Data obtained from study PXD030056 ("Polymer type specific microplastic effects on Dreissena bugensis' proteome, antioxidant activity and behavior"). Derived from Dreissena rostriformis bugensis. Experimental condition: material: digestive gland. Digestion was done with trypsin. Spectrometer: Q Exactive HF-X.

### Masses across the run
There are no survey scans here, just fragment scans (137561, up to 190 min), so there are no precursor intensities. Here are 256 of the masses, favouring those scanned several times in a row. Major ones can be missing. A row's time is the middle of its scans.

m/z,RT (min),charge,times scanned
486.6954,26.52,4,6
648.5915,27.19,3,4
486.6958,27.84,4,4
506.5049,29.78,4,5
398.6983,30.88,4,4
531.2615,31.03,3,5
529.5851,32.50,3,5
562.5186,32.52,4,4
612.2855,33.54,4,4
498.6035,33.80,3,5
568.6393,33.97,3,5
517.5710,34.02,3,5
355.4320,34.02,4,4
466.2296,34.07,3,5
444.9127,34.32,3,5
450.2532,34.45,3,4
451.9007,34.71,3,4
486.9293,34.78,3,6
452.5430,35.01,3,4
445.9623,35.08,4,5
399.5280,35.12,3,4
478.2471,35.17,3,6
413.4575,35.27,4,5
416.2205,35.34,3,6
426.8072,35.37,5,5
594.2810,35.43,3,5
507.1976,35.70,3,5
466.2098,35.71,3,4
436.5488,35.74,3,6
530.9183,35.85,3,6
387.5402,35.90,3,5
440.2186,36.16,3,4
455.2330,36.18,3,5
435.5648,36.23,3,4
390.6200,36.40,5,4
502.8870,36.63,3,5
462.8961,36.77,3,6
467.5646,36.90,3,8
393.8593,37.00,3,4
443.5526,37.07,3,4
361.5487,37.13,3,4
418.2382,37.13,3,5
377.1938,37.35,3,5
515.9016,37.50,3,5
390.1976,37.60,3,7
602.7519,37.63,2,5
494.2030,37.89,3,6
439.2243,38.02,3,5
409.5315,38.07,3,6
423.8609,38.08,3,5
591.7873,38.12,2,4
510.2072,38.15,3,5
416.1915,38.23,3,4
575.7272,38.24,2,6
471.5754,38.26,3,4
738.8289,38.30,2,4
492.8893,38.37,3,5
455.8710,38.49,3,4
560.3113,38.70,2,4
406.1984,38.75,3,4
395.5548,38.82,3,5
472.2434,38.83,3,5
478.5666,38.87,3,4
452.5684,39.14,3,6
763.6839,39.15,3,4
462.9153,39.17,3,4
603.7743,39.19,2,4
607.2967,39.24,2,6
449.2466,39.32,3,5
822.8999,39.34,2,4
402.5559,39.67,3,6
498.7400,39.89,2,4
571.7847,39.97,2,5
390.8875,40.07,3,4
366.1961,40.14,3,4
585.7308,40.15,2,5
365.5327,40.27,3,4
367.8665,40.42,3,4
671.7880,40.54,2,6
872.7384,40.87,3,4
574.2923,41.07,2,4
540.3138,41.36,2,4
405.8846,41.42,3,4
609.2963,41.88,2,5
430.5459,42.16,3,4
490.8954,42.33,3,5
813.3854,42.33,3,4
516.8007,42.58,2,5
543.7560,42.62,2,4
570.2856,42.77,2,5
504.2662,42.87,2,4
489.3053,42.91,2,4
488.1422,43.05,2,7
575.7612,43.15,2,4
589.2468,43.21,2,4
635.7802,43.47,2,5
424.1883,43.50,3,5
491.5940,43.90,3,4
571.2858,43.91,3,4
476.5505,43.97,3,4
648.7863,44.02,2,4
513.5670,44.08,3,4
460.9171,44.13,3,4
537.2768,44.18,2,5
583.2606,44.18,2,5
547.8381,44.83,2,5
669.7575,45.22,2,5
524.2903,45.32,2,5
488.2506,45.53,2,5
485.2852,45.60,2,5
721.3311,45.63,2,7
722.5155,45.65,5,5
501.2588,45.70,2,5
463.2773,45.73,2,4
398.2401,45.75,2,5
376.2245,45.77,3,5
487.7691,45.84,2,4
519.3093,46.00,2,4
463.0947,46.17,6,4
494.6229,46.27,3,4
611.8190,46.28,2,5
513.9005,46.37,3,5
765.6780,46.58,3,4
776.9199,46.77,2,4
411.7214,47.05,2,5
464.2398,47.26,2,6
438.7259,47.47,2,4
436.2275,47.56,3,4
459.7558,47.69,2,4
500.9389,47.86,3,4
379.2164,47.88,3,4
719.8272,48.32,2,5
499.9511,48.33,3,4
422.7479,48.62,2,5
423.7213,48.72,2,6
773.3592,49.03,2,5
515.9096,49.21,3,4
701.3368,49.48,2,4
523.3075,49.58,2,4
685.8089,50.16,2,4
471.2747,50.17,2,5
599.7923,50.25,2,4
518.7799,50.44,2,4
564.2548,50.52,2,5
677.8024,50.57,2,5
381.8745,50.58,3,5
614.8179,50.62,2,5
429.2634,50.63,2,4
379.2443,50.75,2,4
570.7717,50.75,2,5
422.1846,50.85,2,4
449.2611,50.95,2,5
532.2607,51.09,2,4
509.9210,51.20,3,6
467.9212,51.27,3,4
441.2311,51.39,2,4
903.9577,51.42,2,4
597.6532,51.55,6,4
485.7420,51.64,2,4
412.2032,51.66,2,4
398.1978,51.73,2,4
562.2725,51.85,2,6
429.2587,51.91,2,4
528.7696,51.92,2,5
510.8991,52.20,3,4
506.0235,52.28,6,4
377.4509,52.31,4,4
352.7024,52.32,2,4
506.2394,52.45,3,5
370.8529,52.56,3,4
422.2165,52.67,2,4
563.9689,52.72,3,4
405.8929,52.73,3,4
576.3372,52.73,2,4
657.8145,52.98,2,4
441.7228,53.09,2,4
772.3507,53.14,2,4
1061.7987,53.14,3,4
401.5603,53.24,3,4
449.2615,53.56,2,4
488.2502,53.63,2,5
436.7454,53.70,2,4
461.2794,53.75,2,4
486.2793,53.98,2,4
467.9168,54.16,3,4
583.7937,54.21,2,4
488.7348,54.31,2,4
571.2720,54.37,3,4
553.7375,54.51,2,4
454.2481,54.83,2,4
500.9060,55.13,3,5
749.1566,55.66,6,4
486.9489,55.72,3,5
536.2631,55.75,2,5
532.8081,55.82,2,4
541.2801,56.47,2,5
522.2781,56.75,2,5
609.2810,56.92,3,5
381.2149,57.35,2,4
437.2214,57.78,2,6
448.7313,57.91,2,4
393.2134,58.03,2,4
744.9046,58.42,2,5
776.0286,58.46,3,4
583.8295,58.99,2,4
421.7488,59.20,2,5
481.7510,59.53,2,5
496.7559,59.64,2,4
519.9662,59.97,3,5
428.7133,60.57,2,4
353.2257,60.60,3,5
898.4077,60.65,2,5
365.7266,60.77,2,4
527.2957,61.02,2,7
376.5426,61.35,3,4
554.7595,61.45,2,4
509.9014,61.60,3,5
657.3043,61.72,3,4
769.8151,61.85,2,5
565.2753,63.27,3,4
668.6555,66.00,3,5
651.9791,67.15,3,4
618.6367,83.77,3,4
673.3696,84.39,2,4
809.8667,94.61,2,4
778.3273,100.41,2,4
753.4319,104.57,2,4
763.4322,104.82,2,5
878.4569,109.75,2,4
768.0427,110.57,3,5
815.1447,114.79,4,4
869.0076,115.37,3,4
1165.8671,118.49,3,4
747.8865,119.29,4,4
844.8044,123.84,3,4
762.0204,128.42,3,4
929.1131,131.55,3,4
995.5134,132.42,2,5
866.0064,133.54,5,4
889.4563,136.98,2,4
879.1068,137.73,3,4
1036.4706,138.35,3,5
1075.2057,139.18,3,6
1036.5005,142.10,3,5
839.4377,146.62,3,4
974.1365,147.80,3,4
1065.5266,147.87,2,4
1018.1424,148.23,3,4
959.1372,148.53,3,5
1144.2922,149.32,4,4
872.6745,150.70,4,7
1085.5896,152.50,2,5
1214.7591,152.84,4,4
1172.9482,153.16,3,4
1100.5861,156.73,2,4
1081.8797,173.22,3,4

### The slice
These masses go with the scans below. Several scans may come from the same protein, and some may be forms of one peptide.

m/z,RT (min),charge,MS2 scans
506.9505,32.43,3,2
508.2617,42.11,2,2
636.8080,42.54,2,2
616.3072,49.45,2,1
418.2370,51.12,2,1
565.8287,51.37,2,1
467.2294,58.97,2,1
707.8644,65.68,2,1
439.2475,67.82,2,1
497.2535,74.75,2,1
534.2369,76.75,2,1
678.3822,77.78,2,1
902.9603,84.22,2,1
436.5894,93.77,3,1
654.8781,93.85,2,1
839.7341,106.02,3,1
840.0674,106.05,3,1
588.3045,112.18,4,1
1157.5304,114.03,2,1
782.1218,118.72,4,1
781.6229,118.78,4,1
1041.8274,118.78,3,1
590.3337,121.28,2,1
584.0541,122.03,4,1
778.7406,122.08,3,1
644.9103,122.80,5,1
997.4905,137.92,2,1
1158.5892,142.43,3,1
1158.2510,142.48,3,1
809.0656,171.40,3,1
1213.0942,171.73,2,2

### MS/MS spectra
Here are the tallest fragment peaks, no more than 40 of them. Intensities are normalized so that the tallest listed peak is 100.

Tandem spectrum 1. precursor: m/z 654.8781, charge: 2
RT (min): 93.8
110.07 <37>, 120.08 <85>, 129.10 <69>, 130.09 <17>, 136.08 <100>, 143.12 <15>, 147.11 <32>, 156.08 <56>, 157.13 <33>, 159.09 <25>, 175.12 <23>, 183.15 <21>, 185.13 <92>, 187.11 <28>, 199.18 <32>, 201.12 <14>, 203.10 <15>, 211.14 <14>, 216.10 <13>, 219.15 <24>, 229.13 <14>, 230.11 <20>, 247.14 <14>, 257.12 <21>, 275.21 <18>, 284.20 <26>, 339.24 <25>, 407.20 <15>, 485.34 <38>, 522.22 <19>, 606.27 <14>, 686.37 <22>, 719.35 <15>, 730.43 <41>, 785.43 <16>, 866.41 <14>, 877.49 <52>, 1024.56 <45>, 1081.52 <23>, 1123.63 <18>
Peak annotations: 147.11 -> y1+; 275.21 -> y2+; 485.34 -> y4+; 730.43 -> y7+; 877.49 -> y8+; 1024.56 -> y9+; 1123.63 -> y10+; 185.13 -> b2+; 284.20 -> b3+; 129.10 -> y1-H2O+; 130.09 -> y1-NH3+; 157.13 -> a2+; 183.15 -> int PI-CO; 211.14 -> int PI; 219.15 -> int VF-CO; 247.14 -> int VF; 339.24 -> int PIK; 120.08 -> imm. F
Top hit: IAVFFGGMPIKK selected as M+1
Reliability: secure
Protein: RNA helicase (DPMN_152144, A0A9D4J747, Dreissena polymorpha)

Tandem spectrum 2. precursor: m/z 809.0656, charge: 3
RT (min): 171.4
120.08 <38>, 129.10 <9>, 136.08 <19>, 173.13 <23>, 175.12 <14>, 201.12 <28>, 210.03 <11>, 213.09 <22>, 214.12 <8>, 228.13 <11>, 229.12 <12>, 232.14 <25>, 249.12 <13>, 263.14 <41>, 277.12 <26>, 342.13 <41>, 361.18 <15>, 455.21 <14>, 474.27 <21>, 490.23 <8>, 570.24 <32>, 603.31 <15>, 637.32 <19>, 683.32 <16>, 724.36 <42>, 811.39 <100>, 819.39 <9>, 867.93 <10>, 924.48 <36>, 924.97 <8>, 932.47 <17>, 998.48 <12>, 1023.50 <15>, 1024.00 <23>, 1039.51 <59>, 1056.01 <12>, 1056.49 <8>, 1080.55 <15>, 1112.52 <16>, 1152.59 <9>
Peak annotations: 175.12 -> y1+; 232.14 -> y2+; 361.18 -> y3+; 474.27 -> y4+; 637.32 -> y5+; 724.36 -> y6+; 811.39 -> y7+; 924.48 -> y8+; 1039.51 -> y9+; 1152.59 -> y10+; 277.12 -> b2+; 490.23 -> b4+; 603.31 -> b5+; 819.39 -> b7+; 932.47 -> b8+; 249.12 -> a2+; 173.13 -> int IS-CO; 201.12 -> int IS; 213.09 -> int PD; 214.12 -> int VN; 228.13 -> int NI; 229.12 -> int EV; 342.13 -> int PDE; 455.21 -> int ELPD; 570.24 -> int PDEID; 683.32 -> int PDEIDI; 120.08 -> imm. F; 136.08 -> imm. Y
Top hit: FEVNISELPDEIDISSYIEGR
Reliability: secure
Protein: RNA helicase (DPMN_152144, A0A9D4J747, Dreissena polymorpha)

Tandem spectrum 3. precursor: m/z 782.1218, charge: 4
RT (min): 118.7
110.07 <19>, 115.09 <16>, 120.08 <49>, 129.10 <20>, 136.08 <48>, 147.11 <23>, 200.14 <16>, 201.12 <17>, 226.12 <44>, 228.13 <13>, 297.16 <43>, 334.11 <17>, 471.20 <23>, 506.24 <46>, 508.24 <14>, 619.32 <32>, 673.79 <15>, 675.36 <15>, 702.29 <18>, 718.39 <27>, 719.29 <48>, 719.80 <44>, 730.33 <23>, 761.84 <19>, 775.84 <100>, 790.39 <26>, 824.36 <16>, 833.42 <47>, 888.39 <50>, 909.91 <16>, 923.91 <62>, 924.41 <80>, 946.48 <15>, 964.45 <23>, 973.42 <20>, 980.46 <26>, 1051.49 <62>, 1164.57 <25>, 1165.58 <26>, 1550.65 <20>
Peak annotations: 147.11 -> y1+; 506.24 -> y4+; 619.32 -> y5+; 718.39 -> y6+; 833.42 -> y7+; 964.45 -> y8+; 1051.49 -> y9+; 1164.57 -> y10+; 471.20 -> b4+; 719.29 -> b12++; 1550.65 -> b13+; 775.84 -> b13++; 824.36 -> b14++; 888.39 -> b15++; 923.91 -> b16++; 980.46 -> b17++; 129.10 -> y1-H2O+; 200.14 -> y2-H2O+; 201.12 -> y2-NH3+; 226.12 -> int PQ; 228.13 -> int VQ; 297.16 -> int PQA; 334.11 -> int SMD; 110.07 -> imm. H; 120.08 -> imm. F; 924.41 -> b16++ iso1; 1165.58 -> y10+ iso1
Top hit: GFEHPSEVQHEC[Carbamidomethyl]IPQAILSMDVLC[Carbamidomethyl]QAK selected as M+2
Reliability: secure
Protein: RNA helicase (DPMN_152144, A0A9D4J747, Dreissena polymorpha)

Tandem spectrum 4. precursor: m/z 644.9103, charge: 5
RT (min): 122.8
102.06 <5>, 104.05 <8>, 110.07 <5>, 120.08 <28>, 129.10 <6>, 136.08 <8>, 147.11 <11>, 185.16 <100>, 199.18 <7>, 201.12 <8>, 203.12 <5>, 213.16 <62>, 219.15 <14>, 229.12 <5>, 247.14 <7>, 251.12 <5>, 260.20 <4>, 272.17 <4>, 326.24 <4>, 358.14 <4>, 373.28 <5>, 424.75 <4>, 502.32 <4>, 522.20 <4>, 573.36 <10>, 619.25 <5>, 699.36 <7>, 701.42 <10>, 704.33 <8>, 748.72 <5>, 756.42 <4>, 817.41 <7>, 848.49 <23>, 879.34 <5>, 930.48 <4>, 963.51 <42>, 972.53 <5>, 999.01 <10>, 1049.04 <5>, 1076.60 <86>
Peak annotations: 147.11 -> y1+; 972.53 -> y8+; 999.01 -> y17++; 699.36 -> y18+++; 522.20 -> b4+; 619.25 -> b5+; 879.34 -> b7+; 129.10 -> y1-H2O+; 251.12 -> a2+; 102.06 -> imm. E; 104.05 -> imm. M; 110.07 -> imm. H; 120.08 -> imm. F; 136.08 -> imm. Y
Top hit: FMQDPMEVFVDDDSKLTLHGLQQHYVK
Reliability: probable
Protein: RNA helicase (DPMN_152144, A0A9D4J747, Dreissena polymorpha)

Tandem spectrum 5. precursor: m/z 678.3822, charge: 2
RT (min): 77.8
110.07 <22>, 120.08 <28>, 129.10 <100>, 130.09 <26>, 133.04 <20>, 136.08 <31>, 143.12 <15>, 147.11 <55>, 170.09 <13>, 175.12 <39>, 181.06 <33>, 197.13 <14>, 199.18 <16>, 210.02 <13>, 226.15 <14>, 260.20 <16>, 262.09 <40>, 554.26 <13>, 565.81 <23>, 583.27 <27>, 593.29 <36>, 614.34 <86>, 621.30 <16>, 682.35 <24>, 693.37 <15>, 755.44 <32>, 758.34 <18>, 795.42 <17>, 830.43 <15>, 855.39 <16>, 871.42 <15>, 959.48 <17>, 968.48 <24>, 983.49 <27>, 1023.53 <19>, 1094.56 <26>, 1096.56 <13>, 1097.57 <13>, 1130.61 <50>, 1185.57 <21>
Peak annotations: 147.11 -> y1+; 260.20 -> y2+; 1130.61 -> y10+; 565.81 -> y10++; 614.34 -> y11++; 226.15 -> b2+; 983.49 -> b9+; 1096.56 -> b10+; 129.10 -> y1-H2O+; 130.09 -> y1-NH3+; 554.26 -> int PPMLD; 1097.57 -> b10+ iso1
Top hit: KPPMLDTAEIIK
Reliability: probable
Protein: Poly [ADP-ribose] polymerase (DPMN_086853, A0A9D4KS60, Dreissena polymorpha)

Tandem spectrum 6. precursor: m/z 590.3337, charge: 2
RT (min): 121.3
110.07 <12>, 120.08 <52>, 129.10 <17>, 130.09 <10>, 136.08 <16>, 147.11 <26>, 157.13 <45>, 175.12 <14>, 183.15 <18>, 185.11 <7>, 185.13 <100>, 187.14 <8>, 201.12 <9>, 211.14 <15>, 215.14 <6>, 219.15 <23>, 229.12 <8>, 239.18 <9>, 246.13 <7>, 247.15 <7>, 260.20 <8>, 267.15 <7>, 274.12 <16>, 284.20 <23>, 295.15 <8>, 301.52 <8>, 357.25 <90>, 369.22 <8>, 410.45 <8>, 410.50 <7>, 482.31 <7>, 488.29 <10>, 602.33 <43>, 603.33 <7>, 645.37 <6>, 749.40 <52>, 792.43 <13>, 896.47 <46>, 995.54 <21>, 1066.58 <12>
Peak annotations: 147.11 -> y1+; 260.20 -> y2+; 357.25 -> y3+; 488.29 -> y4+; 602.33 -> y6+; 749.40 -> y7+; 896.47 -> y8+; 995.54 -> y9+; 1066.58 -> y10+; 185.13 -> b2+; 284.20 -> b3+; 129.10 -> y1-H2O+; 130.09 -> y1-NH3+; 157.13 -> a2+; 183.15 -> int PI-CO; 211.14 -> int PI; 219.15 -> int VF-CO; 247.15 -> int VF; 267.15 -> int FF-CO; 295.15 -> int FF; 120.08 -> imm. F
Top hit: IAVFFGGMPIK
Reliability: secure
Protein: RNA helicase (DPMN_152144, A0A9D4J747, Dreissena polymorpha)

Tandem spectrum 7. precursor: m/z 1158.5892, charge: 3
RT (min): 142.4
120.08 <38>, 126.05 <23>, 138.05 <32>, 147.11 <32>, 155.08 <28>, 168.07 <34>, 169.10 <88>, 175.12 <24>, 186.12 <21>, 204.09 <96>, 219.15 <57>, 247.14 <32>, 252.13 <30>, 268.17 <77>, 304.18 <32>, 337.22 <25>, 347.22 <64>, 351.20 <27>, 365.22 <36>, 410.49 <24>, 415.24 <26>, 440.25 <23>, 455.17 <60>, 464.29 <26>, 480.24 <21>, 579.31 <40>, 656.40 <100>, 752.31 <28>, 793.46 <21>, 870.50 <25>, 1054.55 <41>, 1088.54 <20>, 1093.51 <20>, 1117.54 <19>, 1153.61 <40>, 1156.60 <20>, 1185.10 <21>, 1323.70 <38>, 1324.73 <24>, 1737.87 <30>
Peak annotations: 147.11 -> y1+; 656.40 -> y6+; 793.46 -> y7+; 1054.55 -> y9+; 1156.60 -> y22++; 1185.10 -> y23++; 247.14 -> b2+; 415.24 -> b4+; 219.15 -> a2+; 268.17 -> int PAV; 440.25 -> int PAVTA; 120.08 -> imm. F
Top hit: VFPAVTASTTEGPVSSSLDSTDGIVNFHPLEGLK selected as M+1
Reliability: probable
Protein: Poly [ADP-ribose] polymerase (DPMN_086853, A0A9D4KS60, Dreissena polymorpha)

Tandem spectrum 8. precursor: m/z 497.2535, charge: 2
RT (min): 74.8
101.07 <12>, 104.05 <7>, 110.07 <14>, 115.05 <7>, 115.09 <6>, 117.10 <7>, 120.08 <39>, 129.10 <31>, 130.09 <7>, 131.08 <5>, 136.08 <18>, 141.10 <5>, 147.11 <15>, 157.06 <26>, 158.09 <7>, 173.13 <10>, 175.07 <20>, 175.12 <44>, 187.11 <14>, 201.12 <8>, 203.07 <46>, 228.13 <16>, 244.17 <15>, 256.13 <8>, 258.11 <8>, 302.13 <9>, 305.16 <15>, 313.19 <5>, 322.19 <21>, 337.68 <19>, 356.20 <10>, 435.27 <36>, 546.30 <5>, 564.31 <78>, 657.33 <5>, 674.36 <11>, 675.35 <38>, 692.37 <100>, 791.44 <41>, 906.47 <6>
Peak annotations: 175.12 -> y1+; 322.19 -> y2+; 435.27 -> y3+; 564.31 -> y4+; 692.37 -> y5+; 791.44 -> y6+; 906.47 -> y7+; 203.07 -> b2+; 302.13 -> b3+; 158.09 -> y1-NH3+; 305.16 -> y2-NH3+; 546.30 -> y4-H2O+; 674.36 -> y5-H2O+; 675.35 -> y5-NH3+; 337.68 -> y5-H2O++; 175.07 -> a2+; 228.13 -> int VQ; 258.11 -> int QE; 101.07 -> imm. Q; 120.08 -> imm. F
Top hit: SDVQEIFR
Reliability: secure
Protein: RNA helicase (DPMN_152144, A0A9D4J747, Dreissena polymorpha)

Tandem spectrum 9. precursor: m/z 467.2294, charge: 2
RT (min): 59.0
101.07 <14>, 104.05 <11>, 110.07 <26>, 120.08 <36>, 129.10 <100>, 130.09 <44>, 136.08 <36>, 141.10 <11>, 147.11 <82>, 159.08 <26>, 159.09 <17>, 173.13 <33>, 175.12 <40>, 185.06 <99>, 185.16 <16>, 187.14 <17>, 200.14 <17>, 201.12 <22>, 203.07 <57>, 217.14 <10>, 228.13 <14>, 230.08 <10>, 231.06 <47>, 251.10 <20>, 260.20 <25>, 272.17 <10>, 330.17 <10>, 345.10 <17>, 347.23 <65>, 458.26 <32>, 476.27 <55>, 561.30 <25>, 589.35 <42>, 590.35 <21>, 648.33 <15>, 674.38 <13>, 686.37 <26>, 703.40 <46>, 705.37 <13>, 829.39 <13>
Peak annotations: 147.11 -> y1+; 260.20 -> y2+; 476.27 -> y4+; 589.35 -> y5+; 703.40 -> y6+; 231.06 -> b2+; 345.10 -> b3+; 129.10 -> y1-H2O+; 130.09 -> y1-NH3+; 458.26 -> y4-H2O+; 686.37 -> y6-NH3+; 203.07 -> a2+; 330.17 -> int LSE
Top hit: DDNLSEIK
Reliability: secure
Protein: J domain-containing protein (DPMN_058804, A0A9D4HFW8, Dreissena polymorpha)

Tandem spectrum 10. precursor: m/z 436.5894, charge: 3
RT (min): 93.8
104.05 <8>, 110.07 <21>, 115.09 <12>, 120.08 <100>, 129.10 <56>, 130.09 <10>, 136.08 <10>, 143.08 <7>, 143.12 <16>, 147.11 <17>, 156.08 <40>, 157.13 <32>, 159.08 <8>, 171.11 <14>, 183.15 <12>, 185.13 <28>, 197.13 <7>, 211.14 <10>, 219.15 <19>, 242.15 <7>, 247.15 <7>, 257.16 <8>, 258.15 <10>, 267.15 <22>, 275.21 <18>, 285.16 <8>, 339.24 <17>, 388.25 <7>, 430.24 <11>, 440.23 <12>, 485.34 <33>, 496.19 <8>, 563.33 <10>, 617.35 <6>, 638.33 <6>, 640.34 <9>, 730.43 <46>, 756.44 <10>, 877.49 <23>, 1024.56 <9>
Compared with scan 6, the neutral mass is about 128.09 Da heavier. Recurring here: that scan's b2+ and y1+. Moved by the same mass: scan 6's y3+ to 485.34 (y4+ here), y6+ to 730.43 (y7+ here), y7+ to 877.49 (y8+ here), y8+ to 1024.56 (y9+ here).
Peak annotations: 147.11 -> y1+; 275.21 -> y2+; 485.34 -> y4+; 730.43 -> y7+; 877.49 -> y8+; 1024.56 -> y9+; 185.13 -> b2+; 129.10 -> y1-H2O+; 130.09 -> y1-NH3+; 157.13 -> a2+; 143.12 -> int AV-CO; 171.11 -> int AV; 183.15 -> int PI-CO; 211.14 -> int PI; 219.15 -> int VF-CO; 247.15 -> int VF; 339.24 -> int PIK; 104.05 -> imm. M; 120.08 -> imm. F
Top hit: IAVFFGGMPIKK
Reliability: secure
Protein: RNA helicase (DPMN_152144, A0A9D4J747, Dreissena polymorpha)

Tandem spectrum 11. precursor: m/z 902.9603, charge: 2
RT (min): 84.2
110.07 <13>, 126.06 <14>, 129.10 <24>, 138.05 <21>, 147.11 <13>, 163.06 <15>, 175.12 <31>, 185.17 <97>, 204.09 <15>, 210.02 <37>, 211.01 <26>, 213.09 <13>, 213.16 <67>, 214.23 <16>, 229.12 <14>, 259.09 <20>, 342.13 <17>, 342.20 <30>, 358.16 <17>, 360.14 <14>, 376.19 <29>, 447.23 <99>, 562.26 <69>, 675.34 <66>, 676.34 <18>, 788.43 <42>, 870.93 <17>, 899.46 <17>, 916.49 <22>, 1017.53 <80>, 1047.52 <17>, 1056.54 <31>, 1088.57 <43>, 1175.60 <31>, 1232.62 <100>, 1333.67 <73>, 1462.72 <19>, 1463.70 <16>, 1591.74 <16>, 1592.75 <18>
Peak annotations: 175.12 -> y1+; 376.19 -> y3+; 447.23 -> y4+; 562.26 -> y5+; 675.34 -> y6+; 788.43 -> y7+; 916.49 -> y8+; 1017.53 -> y9+; 1088.57 -> y10+; 1175.60 -> y11+; 1232.62 -> y12+; 1333.67 -> y13+; 1462.72 -> y14+; 1591.74 -> y15+; 213.16 -> b2+; 342.20 -> b3+; 899.46 -> y8-NH3+; 185.17 -> a2+; 229.12 -> int VE; 259.09 -> int EE; 342.13 -> int EET-H2O; 358.16 -> int VEE; 360.14 -> int EET; 1592.75 -> y15+ iso1
Top hit: LVEETGSATQILDASNR selected as M+1
Reliability: secure
Protein: Poly [ADP-ribose] polymerase (DPMN_086853, A0A9D4KS60, Dreissena polymorpha)

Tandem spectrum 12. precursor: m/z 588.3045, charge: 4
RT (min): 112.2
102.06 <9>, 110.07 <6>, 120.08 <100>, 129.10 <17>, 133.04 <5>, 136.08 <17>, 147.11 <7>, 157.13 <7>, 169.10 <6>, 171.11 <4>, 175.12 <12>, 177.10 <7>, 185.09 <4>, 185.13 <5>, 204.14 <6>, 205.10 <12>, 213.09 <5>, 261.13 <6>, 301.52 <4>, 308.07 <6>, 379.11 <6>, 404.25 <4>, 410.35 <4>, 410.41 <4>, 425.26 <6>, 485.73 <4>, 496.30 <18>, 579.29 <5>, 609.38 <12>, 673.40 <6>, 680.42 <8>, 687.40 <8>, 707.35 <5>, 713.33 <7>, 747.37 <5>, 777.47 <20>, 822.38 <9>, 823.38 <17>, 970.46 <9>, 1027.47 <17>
Peak annotations: 175.12 -> y1+; 425.26 -> y3+; 496.30 -> y4+; 609.38 -> y5+; 680.42 -> y6+; 777.47 -> y7+; 308.07 -> b2+; 379.11 -> b3+; 713.33 -> b12++; 133.04 -> a1+; 157.13 -> int AL-CO; 169.10 -> int PA; 185.13 -> int AL; 102.06 -> imm. E; 110.07 -> imm. H; 120.08 -> imm. F
Top hit: C[Carbamidomethyl]M[Oxidation]ALAQLLHEQNFPAIAIHR selected as M+1
Reliability: probable
Protein: RNA helicase (DPMN_152144, A0A9D4J747, Dreissena polymorpha)

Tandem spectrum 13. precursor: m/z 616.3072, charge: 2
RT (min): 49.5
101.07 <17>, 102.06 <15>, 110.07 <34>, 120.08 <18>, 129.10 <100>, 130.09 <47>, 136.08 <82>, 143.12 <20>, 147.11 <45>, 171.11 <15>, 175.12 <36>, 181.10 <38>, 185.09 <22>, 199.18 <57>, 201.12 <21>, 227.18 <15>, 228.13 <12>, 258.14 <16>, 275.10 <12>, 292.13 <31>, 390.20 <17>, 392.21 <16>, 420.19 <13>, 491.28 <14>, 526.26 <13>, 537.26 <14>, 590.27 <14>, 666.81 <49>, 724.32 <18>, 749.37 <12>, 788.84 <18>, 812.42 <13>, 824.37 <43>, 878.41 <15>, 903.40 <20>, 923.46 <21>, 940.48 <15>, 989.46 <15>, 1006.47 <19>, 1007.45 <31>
Peak annotations: 147.11 -> y1+; 537.26 -> y4+; 812.42 -> y6+; 940.48 -> y7+; 292.13 -> b2+; 420.19 -> b3+; 129.10 -> y1-H2O+; 130.09 -> y1-NH3+; 258.14 -> y2-NH3+; 923.46 -> y7-NH3+; 526.26 -> y8-NH3++; 275.10 -> b2-NH3+; 101.07 -> imm. Q; 120.08 -> imm. F; 136.08 -> imm. Y
Top hit: YQQFKDFQK
Reliability: secure
Protein: RNA helicase (DPMN_152144, A0A9D4J747, Dreissena polymorpha)

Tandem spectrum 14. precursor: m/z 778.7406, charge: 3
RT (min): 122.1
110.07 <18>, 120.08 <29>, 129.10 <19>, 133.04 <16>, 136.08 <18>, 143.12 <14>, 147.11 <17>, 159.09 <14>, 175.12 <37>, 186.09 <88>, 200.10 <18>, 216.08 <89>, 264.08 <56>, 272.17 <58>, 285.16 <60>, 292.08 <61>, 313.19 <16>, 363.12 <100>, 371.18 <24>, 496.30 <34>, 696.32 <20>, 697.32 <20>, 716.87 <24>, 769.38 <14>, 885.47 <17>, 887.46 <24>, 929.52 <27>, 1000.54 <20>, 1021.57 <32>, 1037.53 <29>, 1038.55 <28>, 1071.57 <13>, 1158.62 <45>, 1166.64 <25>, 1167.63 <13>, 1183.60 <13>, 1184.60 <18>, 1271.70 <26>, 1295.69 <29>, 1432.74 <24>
Peak annotations: 175.12 -> y1+; 496.30 -> y4+; 1166.64 -> y10+; 1295.69 -> y11+; 1432.74 -> y12+; 716.87 -> y12++; 929.52 -> y16++; 1021.57 -> y18++; 292.08 -> b2+; 363.12 -> b3+; 885.47 -> y15-NH3++; 133.04 -> a1+; 264.08 -> a2+; 200.10 -> int AQ; 313.19 -> int LAQ; 110.07 -> imm. H; 120.08 -> imm. F
Top hit: C[Carbamidomethyl]MALAQLLHEQNFPAIAIHR selected as M+1
Reliability: probable
Protein: RNA helicase (DPMN_152144, A0A9D4J747, Dreissena polymorpha)

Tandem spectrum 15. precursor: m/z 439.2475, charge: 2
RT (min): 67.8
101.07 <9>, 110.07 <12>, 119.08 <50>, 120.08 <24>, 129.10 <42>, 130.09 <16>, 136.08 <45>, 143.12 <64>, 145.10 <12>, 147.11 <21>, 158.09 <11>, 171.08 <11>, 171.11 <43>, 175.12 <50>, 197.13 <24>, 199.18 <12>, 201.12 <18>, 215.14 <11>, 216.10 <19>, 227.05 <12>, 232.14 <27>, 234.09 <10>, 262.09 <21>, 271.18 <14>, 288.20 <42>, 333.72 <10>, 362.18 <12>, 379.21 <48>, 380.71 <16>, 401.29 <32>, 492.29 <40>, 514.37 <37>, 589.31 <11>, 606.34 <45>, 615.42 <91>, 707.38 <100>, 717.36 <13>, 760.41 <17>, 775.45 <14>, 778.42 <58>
Peak annotations: 175.12 -> y1+; 232.14 -> y2+; 379.21 -> y3+; 492.29 -> y4+; 606.34 -> y5+; 707.38 -> y6+; 778.42 -> y7+; 171.11 -> b2+; 158.09 -> y1-NH3+; 362.18 -> y3-NH3+; 589.31 -> y5-NH3+; 760.41 -> y7-H2O+; 380.71 -> y7-H2O++; 143.12 -> a2+; 216.10 -> int TN; 120.08 -> imm. F
Top hit: VATNLFGR
Reliability: secure
Protein: RNA helicase (DPMN_152144, A0A9D4J747, Dreissena polymorpha)

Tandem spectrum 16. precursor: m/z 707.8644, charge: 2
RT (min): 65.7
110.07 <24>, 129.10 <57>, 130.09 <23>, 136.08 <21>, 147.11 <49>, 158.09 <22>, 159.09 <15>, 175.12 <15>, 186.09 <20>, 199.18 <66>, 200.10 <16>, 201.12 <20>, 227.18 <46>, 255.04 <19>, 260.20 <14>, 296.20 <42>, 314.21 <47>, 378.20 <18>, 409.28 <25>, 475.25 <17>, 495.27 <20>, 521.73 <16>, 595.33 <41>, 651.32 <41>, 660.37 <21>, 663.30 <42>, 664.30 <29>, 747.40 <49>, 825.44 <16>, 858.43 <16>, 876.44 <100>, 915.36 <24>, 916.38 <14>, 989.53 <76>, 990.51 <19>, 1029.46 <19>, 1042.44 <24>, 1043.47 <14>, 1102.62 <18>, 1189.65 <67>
Peak annotations: 147.11 -> y1+; 260.20 -> y2+; 651.32 -> y11++; 1042.44 -> b9+; 521.73 -> b9++; 129.10 -> y1-H2O+; 130.09 -> y1-NH3+; 110.07 -> imm. H; 136.08 -> imm. Y
Top hit: IPSEYHDAEILK
Reliability: probable
Protein: Poly [ADP-ribose] polymerase (DPMN_086853, A0A9D4KS60, Dreissena polymorpha)

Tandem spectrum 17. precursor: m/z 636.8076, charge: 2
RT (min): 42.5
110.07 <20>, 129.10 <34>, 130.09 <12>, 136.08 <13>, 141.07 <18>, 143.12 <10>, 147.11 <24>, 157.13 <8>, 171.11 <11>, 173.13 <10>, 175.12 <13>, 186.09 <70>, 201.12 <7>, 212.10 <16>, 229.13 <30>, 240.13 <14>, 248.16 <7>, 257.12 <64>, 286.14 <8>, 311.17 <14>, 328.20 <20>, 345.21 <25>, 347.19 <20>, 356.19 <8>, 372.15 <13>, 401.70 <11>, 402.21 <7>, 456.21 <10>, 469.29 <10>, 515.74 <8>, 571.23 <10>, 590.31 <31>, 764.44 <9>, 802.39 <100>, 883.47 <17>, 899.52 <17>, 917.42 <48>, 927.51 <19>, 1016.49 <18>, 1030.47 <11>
Peak annotations: 147.11 -> y1+; 347.19 -> y3+; 590.31 -> y6+; 802.39 -> y8+; 401.70 -> y8++; 917.42 -> y9+; 1016.49 -> y10+; 186.09 -> b3+; 257.12 -> b4+; 356.19 -> b5+; 129.10 -> y1-H2O+; 130.09 -> y1-NH3+; 229.13 -> a4+; 328.20 -> a5+; 143.12 -> int AV-CO; 171.11 -> int AV; 286.14 -> int AVD; 456.21 -> int PDSGV
Top hit: GGAAVDPDSGVAEK
Reliability: secure
Protein: Poly [ADP-ribose] polymerase (DPMN_086853, A0A9D4KS60, Dreissena polymorpha)

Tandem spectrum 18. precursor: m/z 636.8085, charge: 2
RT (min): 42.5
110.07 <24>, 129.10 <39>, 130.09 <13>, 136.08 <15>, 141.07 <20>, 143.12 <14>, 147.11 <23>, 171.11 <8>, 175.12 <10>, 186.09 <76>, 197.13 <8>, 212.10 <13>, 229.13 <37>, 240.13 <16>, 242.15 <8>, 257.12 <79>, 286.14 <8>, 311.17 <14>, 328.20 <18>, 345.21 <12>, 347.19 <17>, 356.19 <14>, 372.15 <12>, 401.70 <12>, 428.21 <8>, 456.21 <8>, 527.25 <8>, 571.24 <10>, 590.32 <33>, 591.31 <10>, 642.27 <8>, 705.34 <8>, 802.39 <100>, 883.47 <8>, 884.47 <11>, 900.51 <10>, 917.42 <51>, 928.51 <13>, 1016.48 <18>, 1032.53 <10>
Same precursor as scan 17 and at about the same time. The peaks in common include scan 17's b5+, y1+, y3+, y6+, y8+, y8++, y9+ and y10+.
Peak annotations: 147.11 -> y1+; 347.19 -> y3+; 590.32 -> y6+; 705.34 -> y7+; 802.39 -> y8+; 401.70 -> y8++; 917.42 -> y9+; 1016.48 -> y10+; 186.09 -> b3+; 257.12 -> b4+; 356.19 -> b5+; 129.10 -> y1-H2O+; 130.09 -> y1-NH3+; 229.13 -> a4+; 328.20 -> a5+; 143.12 -> int AV-CO; 171.11 -> int AV; 242.15 -> int AAV; 286.14 -> int AVD; 456.21 -> int PDSGV; 527.25 -> int PDSGVA
Top hit: GGAAVDPDSGVAEK
Reliability: secure
Protein: Poly [ADP-ribose] polymerase (DPMN_086853, A0A9D4KS60, Dreissena polymorpha)

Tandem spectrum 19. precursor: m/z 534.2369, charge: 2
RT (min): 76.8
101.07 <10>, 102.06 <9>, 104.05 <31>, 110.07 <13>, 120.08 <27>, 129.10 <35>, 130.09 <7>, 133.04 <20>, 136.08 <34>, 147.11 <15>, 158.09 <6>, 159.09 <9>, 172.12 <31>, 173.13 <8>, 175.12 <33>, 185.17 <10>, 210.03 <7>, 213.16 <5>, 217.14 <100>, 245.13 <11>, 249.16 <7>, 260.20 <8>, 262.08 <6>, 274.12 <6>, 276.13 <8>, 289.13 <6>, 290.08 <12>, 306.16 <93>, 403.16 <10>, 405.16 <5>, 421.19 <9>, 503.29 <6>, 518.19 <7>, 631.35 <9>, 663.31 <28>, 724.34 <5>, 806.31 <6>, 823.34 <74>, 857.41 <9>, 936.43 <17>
Peak annotations: 175.12 -> y1+; 306.16 -> y2+; 421.19 -> y3+; 663.31 -> y5+; 823.34 -> y6+; 936.43 -> y7+; 245.13 -> b2+; 405.16 -> b3+; 158.09 -> y1-NH3+; 289.13 -> y2-NH3+; 806.31 -> y6-NH3+; 217.14 -> a2+; 262.08 -> int C[Carbamidomethyl]E-CO; 274.12 -> int LC[Carbamidomethyl]; 290.08 -> int C[Carbamidomethyl]E; 403.16 -> int LC[Carbamidomethyl]E; 518.19 -> int C[Carbamidomethyl]ELD; 102.06 -> imm. E; 104.05 -> imm. M; 133.04 -> imm. C(cam)
Top hit: MLC[Carbamidomethyl]ELDMR
Reliability: secure
Protein: RNA helicase (DPMN_152144, A0A9D4J747, Dreissena polymorpha)

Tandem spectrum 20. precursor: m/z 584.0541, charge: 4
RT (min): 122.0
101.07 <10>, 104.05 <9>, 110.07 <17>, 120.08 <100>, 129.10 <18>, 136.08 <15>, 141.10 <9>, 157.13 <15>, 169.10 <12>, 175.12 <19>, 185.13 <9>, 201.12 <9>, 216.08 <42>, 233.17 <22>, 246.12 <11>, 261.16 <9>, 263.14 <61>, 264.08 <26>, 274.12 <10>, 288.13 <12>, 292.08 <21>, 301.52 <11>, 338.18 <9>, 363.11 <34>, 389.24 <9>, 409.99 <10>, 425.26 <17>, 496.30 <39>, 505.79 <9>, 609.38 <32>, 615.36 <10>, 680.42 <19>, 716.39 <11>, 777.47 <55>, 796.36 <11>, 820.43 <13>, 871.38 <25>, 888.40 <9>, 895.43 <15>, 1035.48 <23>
Peak annotations: 175.12 -> y1+; 425.26 -> y3+; 496.30 -> y4+; 609.38 -> y5+; 680.42 -> y6+; 777.47 -> y7+; 389.24 -> y7++; 292.08 -> b2+; 363.11 -> b3+; 264.08 -> a2+; 141.10 -> int PA-CO; 157.13 -> int AL-CO; 169.10 -> int PA; 185.13 -> int AL; 101.07 -> imm. Q; 104.05 -> imm. M; 110.07 -> imm. H; 120.08 -> imm. F
Top hit: C[Carbamidomethyl]MALAQLLHEQNFPAIAIHR
Reliability: probable
Protein: RNA helicase (DPMN_152144, A0A9D4J747, Dreissena polymorpha)

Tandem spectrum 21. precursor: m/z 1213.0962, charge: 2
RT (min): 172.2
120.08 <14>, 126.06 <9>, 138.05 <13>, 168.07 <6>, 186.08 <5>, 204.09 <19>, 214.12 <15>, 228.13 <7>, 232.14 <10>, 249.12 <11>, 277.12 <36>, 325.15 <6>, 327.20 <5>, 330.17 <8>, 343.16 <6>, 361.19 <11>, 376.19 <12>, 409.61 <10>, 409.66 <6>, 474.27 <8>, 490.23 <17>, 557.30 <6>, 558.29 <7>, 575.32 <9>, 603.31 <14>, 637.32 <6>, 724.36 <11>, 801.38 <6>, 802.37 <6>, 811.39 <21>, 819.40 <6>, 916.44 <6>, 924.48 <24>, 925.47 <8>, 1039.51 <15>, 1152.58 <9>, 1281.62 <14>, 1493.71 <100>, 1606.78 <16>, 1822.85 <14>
Same neutral mass as scan 2, in a different charge state. Recurring here: that scan's y3+, y4+, y5+, y6+, y7+, y8+, y9+ and y10+.
Peak annotations: 232.14 -> y2+; 361.19 -> y3+; 474.27 -> y4+; 637.32 -> y5+; 724.36 -> y6+; 811.39 -> y7+; 924.48 -> y8+; 1039.51 -> y9+; 1152.58 -> y10+; 1281.62 -> y11+; 1493.71 -> y13+; 1606.78 -> y14+; 1822.85 -> y16+; 277.12 -> b2+; 376.19 -> b3+; 490.23 -> b4+; 603.31 -> b5+; 819.40 -> b7+; 801.38 -> b7-H2O+; 802.37 -> b7-NH3+; 249.12 -> a2+; 214.12 -> int VN; 228.13 -> int NI; 325.15 -> int EVN-H2O; 327.20 -> int VNI; 330.17 -> int ISE; 343.16 -> int EVN; 120.08 -> imm. F
Top hit: FEVNISELPDEIDISSYIEGR
Reliability: secure
Protein: RNA helicase (DPMN_152144, A0A9D4J747, Dreissena polymorpha)

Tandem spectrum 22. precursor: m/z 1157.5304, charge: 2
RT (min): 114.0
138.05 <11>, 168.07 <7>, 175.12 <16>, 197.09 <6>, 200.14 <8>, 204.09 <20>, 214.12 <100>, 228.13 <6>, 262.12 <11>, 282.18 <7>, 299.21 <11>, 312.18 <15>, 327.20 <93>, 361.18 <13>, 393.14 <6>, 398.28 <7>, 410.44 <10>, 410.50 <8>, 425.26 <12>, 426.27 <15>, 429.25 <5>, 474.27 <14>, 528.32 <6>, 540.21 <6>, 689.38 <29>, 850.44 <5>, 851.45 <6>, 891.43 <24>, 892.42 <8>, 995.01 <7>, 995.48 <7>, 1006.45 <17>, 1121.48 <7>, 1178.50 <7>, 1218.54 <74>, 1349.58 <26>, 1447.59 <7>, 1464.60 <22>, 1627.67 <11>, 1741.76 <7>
Peak annotations: 175.12 -> y1+; 312.18 -> y2+; 425.26 -> y3+; 689.38 -> y5+; 891.43 -> y7+; 1006.45 -> y8+; 1121.48 -> y9+; 1218.54 -> y10+; 1349.58 -> y11+; 1464.60 -> y12+; 1627.67 -> y13+; 214.12 -> b2+; 327.20 -> b3+; 426.27 -> b4+; 850.44 -> b7+; 1447.59 -> y12-NH3+; 197.09 -> b2-NH3+; 299.21 -> a3+; 398.28 -> a4+; 200.14 -> int NI-CO; 228.13 -> int NI; 262.12 -> int FN; 361.18 -> int VFN; 393.14 -> int NYD; 474.27 -> int NIVF; 540.21 -> int FNYD
Top hit: VNIVFNYDMPDDSDTYLHR
Reliability: secure
Protein: RNA helicase (DPMN_152144, A0A9D4J747, Dreissena polymorpha)

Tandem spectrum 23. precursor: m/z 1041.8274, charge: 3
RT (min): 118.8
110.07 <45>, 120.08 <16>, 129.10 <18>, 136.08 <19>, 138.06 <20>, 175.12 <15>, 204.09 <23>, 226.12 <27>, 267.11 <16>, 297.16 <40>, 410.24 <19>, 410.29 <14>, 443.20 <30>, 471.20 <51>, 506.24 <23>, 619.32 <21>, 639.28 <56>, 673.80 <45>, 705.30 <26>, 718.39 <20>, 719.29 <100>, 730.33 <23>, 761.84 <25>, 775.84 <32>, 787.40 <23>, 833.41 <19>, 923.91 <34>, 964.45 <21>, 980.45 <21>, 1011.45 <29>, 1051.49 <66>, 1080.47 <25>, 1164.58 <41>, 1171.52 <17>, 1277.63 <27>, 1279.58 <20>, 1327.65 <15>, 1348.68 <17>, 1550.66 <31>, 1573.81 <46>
Peak annotations: 506.24 -> y4+; 619.32 -> y5+; 718.39 -> y6+; 833.41 -> y7+; 964.45 -> y8+; 1051.49 -> y9+; 1164.58 -> y10+; 1348.68 -> y12+; 1573.81 -> y14+; 787.40 -> y14++; 471.20 -> b4+; 1011.45 -> b9+; 639.28 -> b11++; 719.29 -> b12++; 1550.66 -> b13+; 775.84 -> b13++; 923.91 -> b16++; 980.45 -> b17++; 129.10 -> y1-H2O+; 443.20 -> a4+; 226.12 -> int PQ; 267.11 -> int EH; 297.16 -> int PQA; 410.24 -> int IPQA; 110.07 -> imm. H; 120.08 -> imm. F
Top hit: GFEHPSEVQHEC[Carbamidomethyl]IPQAILSMDVLC[Carbamidomethyl]QAK
Reliability: secure
Protein: RNA helicase (DPMN_152144, A0A9D4J747, Dreissena polymorpha)

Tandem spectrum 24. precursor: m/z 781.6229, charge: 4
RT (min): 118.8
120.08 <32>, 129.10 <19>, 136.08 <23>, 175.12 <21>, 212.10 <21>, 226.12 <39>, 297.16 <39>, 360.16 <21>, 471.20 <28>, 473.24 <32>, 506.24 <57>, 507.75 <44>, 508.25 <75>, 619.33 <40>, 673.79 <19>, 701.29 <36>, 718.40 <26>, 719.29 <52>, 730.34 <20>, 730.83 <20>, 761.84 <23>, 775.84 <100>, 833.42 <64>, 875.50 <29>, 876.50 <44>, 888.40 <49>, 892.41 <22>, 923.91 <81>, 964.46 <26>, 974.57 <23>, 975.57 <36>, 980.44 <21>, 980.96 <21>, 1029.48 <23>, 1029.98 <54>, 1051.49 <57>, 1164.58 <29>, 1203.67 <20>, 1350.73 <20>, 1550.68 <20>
The same neutral mass as scan 23, at another charge and at about the same time. Recurring here: scan 23's b17++, y4+, y5+, y6+, y7+, y8+, y9+ and y10+.
Peak annotations: 506.24 -> y4+; 619.33 -> y5+; 718.40 -> y6+; 833.42 -> y7+; 964.46 -> y8+; 1051.49 -> y9+; 1164.58 -> y10+; 471.20 -> b4+; 719.29 -> b12++; 1550.68 -> b13+; 775.84 -> b13++; 888.40 -> b15++; 923.91 -> b16++; 980.44 -> b17++; 129.10 -> y1-H2O+; 226.12 -> int PQ; 297.16 -> int PQA; 120.08 -> imm. F
Top hit: GFEHPSEVQHEC[Carbamidomethyl]IPQAILSMDVLC[Carbamidomethyl]QAK
Reliability: probable
Protein: RNA helicase (DPMN_152144, A0A9D4J747, Dreissena polymorpha)

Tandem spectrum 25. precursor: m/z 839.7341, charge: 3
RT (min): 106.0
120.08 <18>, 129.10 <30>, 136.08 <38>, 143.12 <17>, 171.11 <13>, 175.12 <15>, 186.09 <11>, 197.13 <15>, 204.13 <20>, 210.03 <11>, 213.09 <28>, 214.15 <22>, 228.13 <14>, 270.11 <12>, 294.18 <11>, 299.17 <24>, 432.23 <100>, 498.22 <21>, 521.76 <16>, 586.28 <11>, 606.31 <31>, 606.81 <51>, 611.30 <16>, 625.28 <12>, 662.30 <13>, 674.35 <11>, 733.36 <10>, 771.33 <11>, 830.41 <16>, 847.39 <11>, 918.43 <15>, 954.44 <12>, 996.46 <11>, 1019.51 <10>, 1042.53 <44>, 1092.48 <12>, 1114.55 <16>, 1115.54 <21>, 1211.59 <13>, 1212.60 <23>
Peak annotations: 204.13 -> y2+; 432.23 -> y4+; 674.35 -> y6+; 1042.53 -> y10+; 521.76 -> y10++; 171.11 -> b2+; 228.13 -> b3+; 586.28 -> b6+; 129.10 -> y1-H2O+; 1092.48 -> b12-H2O+; 143.12 -> a2+; 270.11 -> int PDG; 299.17 -> int IGQ; 498.22 -> int PDGVE; 136.08 -> imm. Y
Top hit: GIGQTEPDPAGSYTTPDGVEIPMGK
Reliability: probable
Protein: Poly [ADP-ribose] polymerase (DPMN_086853, A0A9D4KS60, Dreissena polymorpha)

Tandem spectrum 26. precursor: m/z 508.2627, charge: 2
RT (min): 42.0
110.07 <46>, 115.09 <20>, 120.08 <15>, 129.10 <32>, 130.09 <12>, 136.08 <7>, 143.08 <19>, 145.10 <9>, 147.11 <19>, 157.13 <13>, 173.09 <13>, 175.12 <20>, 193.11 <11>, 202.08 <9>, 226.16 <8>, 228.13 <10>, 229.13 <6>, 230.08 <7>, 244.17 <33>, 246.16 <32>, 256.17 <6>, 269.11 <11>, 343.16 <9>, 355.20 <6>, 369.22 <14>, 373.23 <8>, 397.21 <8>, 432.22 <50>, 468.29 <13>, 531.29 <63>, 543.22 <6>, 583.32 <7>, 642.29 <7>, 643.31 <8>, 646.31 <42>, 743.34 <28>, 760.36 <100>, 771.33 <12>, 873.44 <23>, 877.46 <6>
Peak annotations: 175.12 -> y1+; 432.22 -> y3+; 531.29 -> y4+; 646.31 -> y5+; 760.36 -> y6+; 873.44 -> y7+; 143.08 -> b1+; 256.17 -> b2+; 115.09 -> a1+; 202.08 -> int ND-CO; 228.13 -> int LN; 230.08 -> int ND; 343.16 -> int LND
Top hit: [Carbamyl]-VLNDVQER
Reliability: probable
Protein: RNA helicase (DPMN_152144, A0A9D4J747, Dreissena polymorpha)

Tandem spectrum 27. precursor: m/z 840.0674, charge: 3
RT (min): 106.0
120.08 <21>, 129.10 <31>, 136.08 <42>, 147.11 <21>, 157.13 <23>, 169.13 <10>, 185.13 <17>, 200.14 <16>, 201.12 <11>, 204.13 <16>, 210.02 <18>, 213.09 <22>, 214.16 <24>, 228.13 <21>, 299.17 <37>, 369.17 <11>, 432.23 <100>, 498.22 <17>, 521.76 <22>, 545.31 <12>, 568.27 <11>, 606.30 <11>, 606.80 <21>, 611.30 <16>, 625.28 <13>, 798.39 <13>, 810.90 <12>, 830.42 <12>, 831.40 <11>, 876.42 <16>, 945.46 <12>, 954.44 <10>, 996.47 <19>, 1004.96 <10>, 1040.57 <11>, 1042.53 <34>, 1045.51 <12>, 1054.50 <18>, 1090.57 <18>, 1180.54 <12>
Peak annotations: 147.11 -> y1+; 204.13 -> y2+; 432.23 -> y4+; 545.31 -> y5+; 1042.53 -> y10+; 521.76 -> y10++; 228.13 -> b3+; 129.10 -> y1-H2O+; 568.27 -> b6-H2O+; 200.14 -> a3+; 299.17 -> int IGQ; 369.17 -> int PDGV; 498.22 -> int PDGVE; 611.30 -> int PDGVEI; 136.08 -> imm. Y
Top hit: GIGQTEPDPAGSYTTPDGVEIPMGK selected as M+1
Reliability: probable
Protein: Poly [ADP-ribose] polymerase (DPMN_086853, A0A9D4KS60, Dreissena polymorpha)

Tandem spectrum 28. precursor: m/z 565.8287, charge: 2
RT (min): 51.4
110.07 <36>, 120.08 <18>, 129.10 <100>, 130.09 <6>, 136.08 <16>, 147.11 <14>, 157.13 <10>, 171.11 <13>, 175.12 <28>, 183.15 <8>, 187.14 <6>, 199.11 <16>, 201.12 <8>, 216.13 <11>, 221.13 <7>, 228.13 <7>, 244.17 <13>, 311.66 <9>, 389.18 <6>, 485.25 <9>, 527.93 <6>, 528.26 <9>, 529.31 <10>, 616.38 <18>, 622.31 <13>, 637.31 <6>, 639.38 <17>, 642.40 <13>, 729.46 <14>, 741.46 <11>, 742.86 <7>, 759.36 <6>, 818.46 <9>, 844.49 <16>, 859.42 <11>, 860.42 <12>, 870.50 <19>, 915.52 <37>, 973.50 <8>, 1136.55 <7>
Peak annotations: 175.12 -> y1+; 616.38 -> y6+; 729.46 -> y7+; 844.49 -> y8+; 915.52 -> y9+; 216.13 -> b2+; 199.11 -> b2-NH3+
Top hit: SKADISAAIVR
Reliability: probable
Protein: Poly [ADP-ribose] polymerase (DPMN_086853, A0A9D4KS60, Dreissena polymorpha)
Probable co-eluting peptide: MKEVLGVTPR [z=2] - 389.18 -> b3+; 529.31 -> y5+; 642.40 -> y6+; 741.46 -> y7+; 870.50 -> y8+

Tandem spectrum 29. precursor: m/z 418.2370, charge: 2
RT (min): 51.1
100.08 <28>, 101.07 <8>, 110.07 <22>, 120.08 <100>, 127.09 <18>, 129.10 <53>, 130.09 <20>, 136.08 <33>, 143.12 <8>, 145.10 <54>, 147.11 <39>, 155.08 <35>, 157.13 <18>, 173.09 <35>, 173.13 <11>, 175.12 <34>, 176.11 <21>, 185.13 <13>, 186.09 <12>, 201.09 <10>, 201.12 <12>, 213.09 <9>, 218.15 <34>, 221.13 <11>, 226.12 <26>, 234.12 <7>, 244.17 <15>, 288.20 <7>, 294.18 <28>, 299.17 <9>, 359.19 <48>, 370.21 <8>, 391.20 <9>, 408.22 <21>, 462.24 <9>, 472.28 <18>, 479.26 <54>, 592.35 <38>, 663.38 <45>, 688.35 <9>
Peak annotations: 147.11 -> y1+; 294.18 -> y2+; 408.22 -> y3+; 479.26 -> y4+; 592.35 -> y5+; 663.38 -> y6+; 173.09 -> b2+; 129.10 -> y1-H2O+; 130.09 -> y1-NH3+; 391.20 -> y3-NH3+; 462.24 -> y4-NH3+; 155.08 -> b2-H2O+; 226.12 -> b3-H2O+; 145.10 -> a2+; 157.13 -> int AI-CO; 185.13 -> int AI; 186.09 -> int AN; 299.17 -> int IAN; 370.21 -> int AIAN; 120.08 -> imm. F
Top hit: ATAIANFK
Reliability: secure
Protein: Poly [ADP-ribose] polymerase (DPMN_086853, A0A9D4KS60, Dreissena polymorpha)

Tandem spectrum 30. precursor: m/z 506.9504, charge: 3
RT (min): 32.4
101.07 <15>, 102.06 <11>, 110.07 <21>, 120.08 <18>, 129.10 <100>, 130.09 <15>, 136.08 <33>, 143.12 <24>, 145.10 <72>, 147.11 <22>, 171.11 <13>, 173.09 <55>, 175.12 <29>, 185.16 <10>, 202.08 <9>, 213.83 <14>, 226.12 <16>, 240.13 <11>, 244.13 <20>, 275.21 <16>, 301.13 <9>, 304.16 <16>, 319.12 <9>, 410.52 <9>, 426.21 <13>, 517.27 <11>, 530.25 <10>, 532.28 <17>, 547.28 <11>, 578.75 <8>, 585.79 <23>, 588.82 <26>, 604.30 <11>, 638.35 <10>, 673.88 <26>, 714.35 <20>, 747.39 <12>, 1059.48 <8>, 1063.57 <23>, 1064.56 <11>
Peak annotations: 147.11 -> y1+; 275.21 -> y2+; 747.39 -> y6+; 1063.57 -> y9+; 532.28 -> y9++; 588.82 -> y10++; 638.35 -> y11++; 673.88 -> y12++; 173.09 -> b2+; 244.13 -> b3+; 129.10 -> y1-H2O+; 130.09 -> y1-NH3+; 226.12 -> b3-H2O+; 145.10 -> a2+; 143.12 -> int AV-CO; 171.11 -> int AV; 102.06 -> imm. E
Top hit: TAAVISTKDEVEKK
Reliability: secure
Protein: Poly [ADP-ribose] polymerase (DPMN_086853, A0A9D4KS60, Dreissena polymorpha)

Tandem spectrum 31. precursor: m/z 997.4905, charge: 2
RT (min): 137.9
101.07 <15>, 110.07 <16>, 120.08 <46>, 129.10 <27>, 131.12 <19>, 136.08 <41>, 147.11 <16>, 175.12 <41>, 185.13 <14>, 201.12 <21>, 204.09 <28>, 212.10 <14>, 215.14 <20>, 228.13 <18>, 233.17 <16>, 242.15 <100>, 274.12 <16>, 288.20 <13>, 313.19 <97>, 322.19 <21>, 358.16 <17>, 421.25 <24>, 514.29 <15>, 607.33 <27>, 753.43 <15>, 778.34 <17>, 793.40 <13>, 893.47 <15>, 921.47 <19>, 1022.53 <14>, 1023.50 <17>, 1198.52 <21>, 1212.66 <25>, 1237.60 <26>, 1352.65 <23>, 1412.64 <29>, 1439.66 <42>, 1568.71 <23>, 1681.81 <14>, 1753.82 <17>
Peak annotations: nothing assigned
Top hit: no peptide assigned

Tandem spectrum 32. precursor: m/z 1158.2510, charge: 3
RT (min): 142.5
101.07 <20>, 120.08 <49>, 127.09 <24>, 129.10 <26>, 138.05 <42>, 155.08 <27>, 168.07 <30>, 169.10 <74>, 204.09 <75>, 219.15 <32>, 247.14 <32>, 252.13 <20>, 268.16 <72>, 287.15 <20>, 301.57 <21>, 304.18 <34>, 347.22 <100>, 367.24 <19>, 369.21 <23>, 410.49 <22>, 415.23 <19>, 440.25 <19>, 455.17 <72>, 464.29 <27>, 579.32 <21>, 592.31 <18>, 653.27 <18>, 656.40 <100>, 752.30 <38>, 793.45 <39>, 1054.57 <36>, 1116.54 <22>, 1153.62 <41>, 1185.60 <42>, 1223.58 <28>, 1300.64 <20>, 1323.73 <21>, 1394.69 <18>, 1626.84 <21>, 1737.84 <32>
Peak annotations: 656.40 -> y6+; 793.45 -> y7+; 1054.57 -> y9+; 1153.62 -> y10+; 1323.73 -> y12+; 1626.84 -> y15+; 247.14 -> b2+; 415.23 -> b4+; 129.10 -> y1-H2O+; 219.15 -> a2+; 268.16 -> int PAV; 369.21 -> int PAVT; 440.25 -> int PAVTA; 120.08 -> imm. F
Top hit: VFPAVTASTTEGPVSSSLDSTDGIVNFHPLEGLK
Reliability: uncertain
Protein: Poly [ADP-ribose] polymerase (DPMN_086853, A0A9D4KS60, Dreissena polymorpha), if the peptide is right

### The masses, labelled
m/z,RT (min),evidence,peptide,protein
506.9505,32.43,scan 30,TAAVISTKDEVEKK,Poly [ADP-ribose] polymerase (A0A9D4KS60)
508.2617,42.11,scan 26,[Carbamyl]-VLNDVQER,RNA helicase (A0A9D4J747)
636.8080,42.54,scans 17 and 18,GGAAVDPDSGVAEK,Poly [ADP-ribose] polymerase (A0A9D4KS60)
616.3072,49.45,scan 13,YQQFKDFQK,RNA helicase (A0A9D4J747)
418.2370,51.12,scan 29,ATAIANFK,Poly [ADP-ribose] polymerase (A0A9D4KS60)
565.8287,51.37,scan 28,SKADISAAIVR,Poly [ADP-ribose] polymerase (A0A9D4KS60)
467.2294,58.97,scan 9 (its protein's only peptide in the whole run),DDNLSEIK,J domain-containing protein (A0A9D4HFW8) (rests on one peptide)
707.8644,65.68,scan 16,IPSEYHDAEILK,Poly [ADP-ribose] polymerase (A0A9D4KS60)
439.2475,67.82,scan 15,VATNLFGR,RNA helicase (A0A9D4J747)
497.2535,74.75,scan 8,SDVQEIFR,RNA helicase (A0A9D4J747)
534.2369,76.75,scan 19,MLC[Carbamidomethyl]ELDMR,RNA helicase (A0A9D4J747)
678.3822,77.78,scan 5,KPPMLDTAEIIK,Poly [ADP-ribose] polymerase (A0A9D4KS60)
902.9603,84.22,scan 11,LVEETGSATQILDASNR selected as M+1,Poly [ADP-ribose] polymerase (A0A9D4KS60)
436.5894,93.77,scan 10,IAVFFGGMPIKK,RNA helicase (A0A9D4J747)
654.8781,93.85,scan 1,IAVFFGGMPIKK selected as M+1,RNA helicase (A0A9D4J747)
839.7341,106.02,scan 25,GIGQTEPDPAGSYTTPDGVEIPMGK,Poly [ADP-ribose] polymerase (A0A9D4KS60)
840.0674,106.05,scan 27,GIGQTEPDPAGSYTTPDGVEIPMGK selected as M+1,Poly [ADP-ribose] polymerase (A0A9D4KS60)
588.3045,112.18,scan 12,C[Carbamidomethyl]M[Oxidation]ALAQLLHEQNFPAIAIHR selected as M+1,RNA helicase (A0A9D4J747)
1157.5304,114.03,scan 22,VNIVFNYDMPDDSDTYLHR,RNA helicase (A0A9D4J747)
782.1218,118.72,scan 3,GFEHPSEVQHEC[Carbamidomethyl]IPQAILSMDVLC[Carbamidomethyl]QAK selected as M+2,RNA helicase (A0A9D4J747)
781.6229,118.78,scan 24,GFEHPSEVQHEC[Carbamidomethyl]IPQAILSMDVLC[Carbamidomethyl]QAK,RNA helicase (A0A9D4J747)
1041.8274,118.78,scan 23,GFEHPSEVQHEC[Carbamidomethyl]IPQAILSMDVLC[Carbamidomethyl]QAK,RNA helicase (A0A9D4J747)
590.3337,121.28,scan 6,IAVFFGGMPIK,RNA helicase (A0A9D4J747)
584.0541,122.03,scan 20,C[Carbamidomethyl]MALAQLLHEQNFPAIAIHR,RNA helicase (A0A9D4J747)
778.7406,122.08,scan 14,C[Carbamidomethyl]MALAQLLHEQNFPAIAIHR selected as M+1,RNA helicase (A0A9D4J747)
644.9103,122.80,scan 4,FMQDPMEVFVDDDSKLTLHGLQQHYVK,RNA helicase (A0A9D4J747)
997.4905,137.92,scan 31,unknown,-
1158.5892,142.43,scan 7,VFPAVTASTTEGPVSSSLDSTDGIVNFHPLEGLK selected as M+1,Poly [ADP-ribose] polymerase (A0A9D4KS60)
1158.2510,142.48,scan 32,VFPAVTASTTEGPVSSSLDSTDGIVNFHPLEGLK (uncertain),"Poly [ADP-ribose] polymerase (A0A9D4KS60), if the peptide is right"
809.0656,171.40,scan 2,FEVNISELPDEIDISSYIEGR,RNA helicase (A0A9D4J747)
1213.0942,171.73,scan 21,FEVNISELPDEIDISSYIEGR,RNA helicase (A0A9D4J747)

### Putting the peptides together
- Scans 1, 2, 3, 4, 6, 8, 10, 12, 13, 14, 15, 19, 20, 21, 22, 23, 24 and 26: 12 peptides of RNA helicase (DPMN_152144, A0A9D4J747, Dreissena polymorpha). These scans cover residues 111-137, 192-203, 248-263, 289-315, 347-366, 377-385, 389-396, 403-421 and 446-474 of its 474 residues.
- Scans 5, 7, 11, 16, 17, 18, 25, 27, 28, 29 and 30: 9 peptides of Poly [ADP-ribose] polymerase (DPMN_086853, A0A9D4KS60, Dreissena polymorpha). These scans cover residues 333-344, 354-387, 397-407, 420-433, 519-532, 598-605, 710-726, 739-750 and 939-963 of its 1001 residues. Scan 32 may belong here too.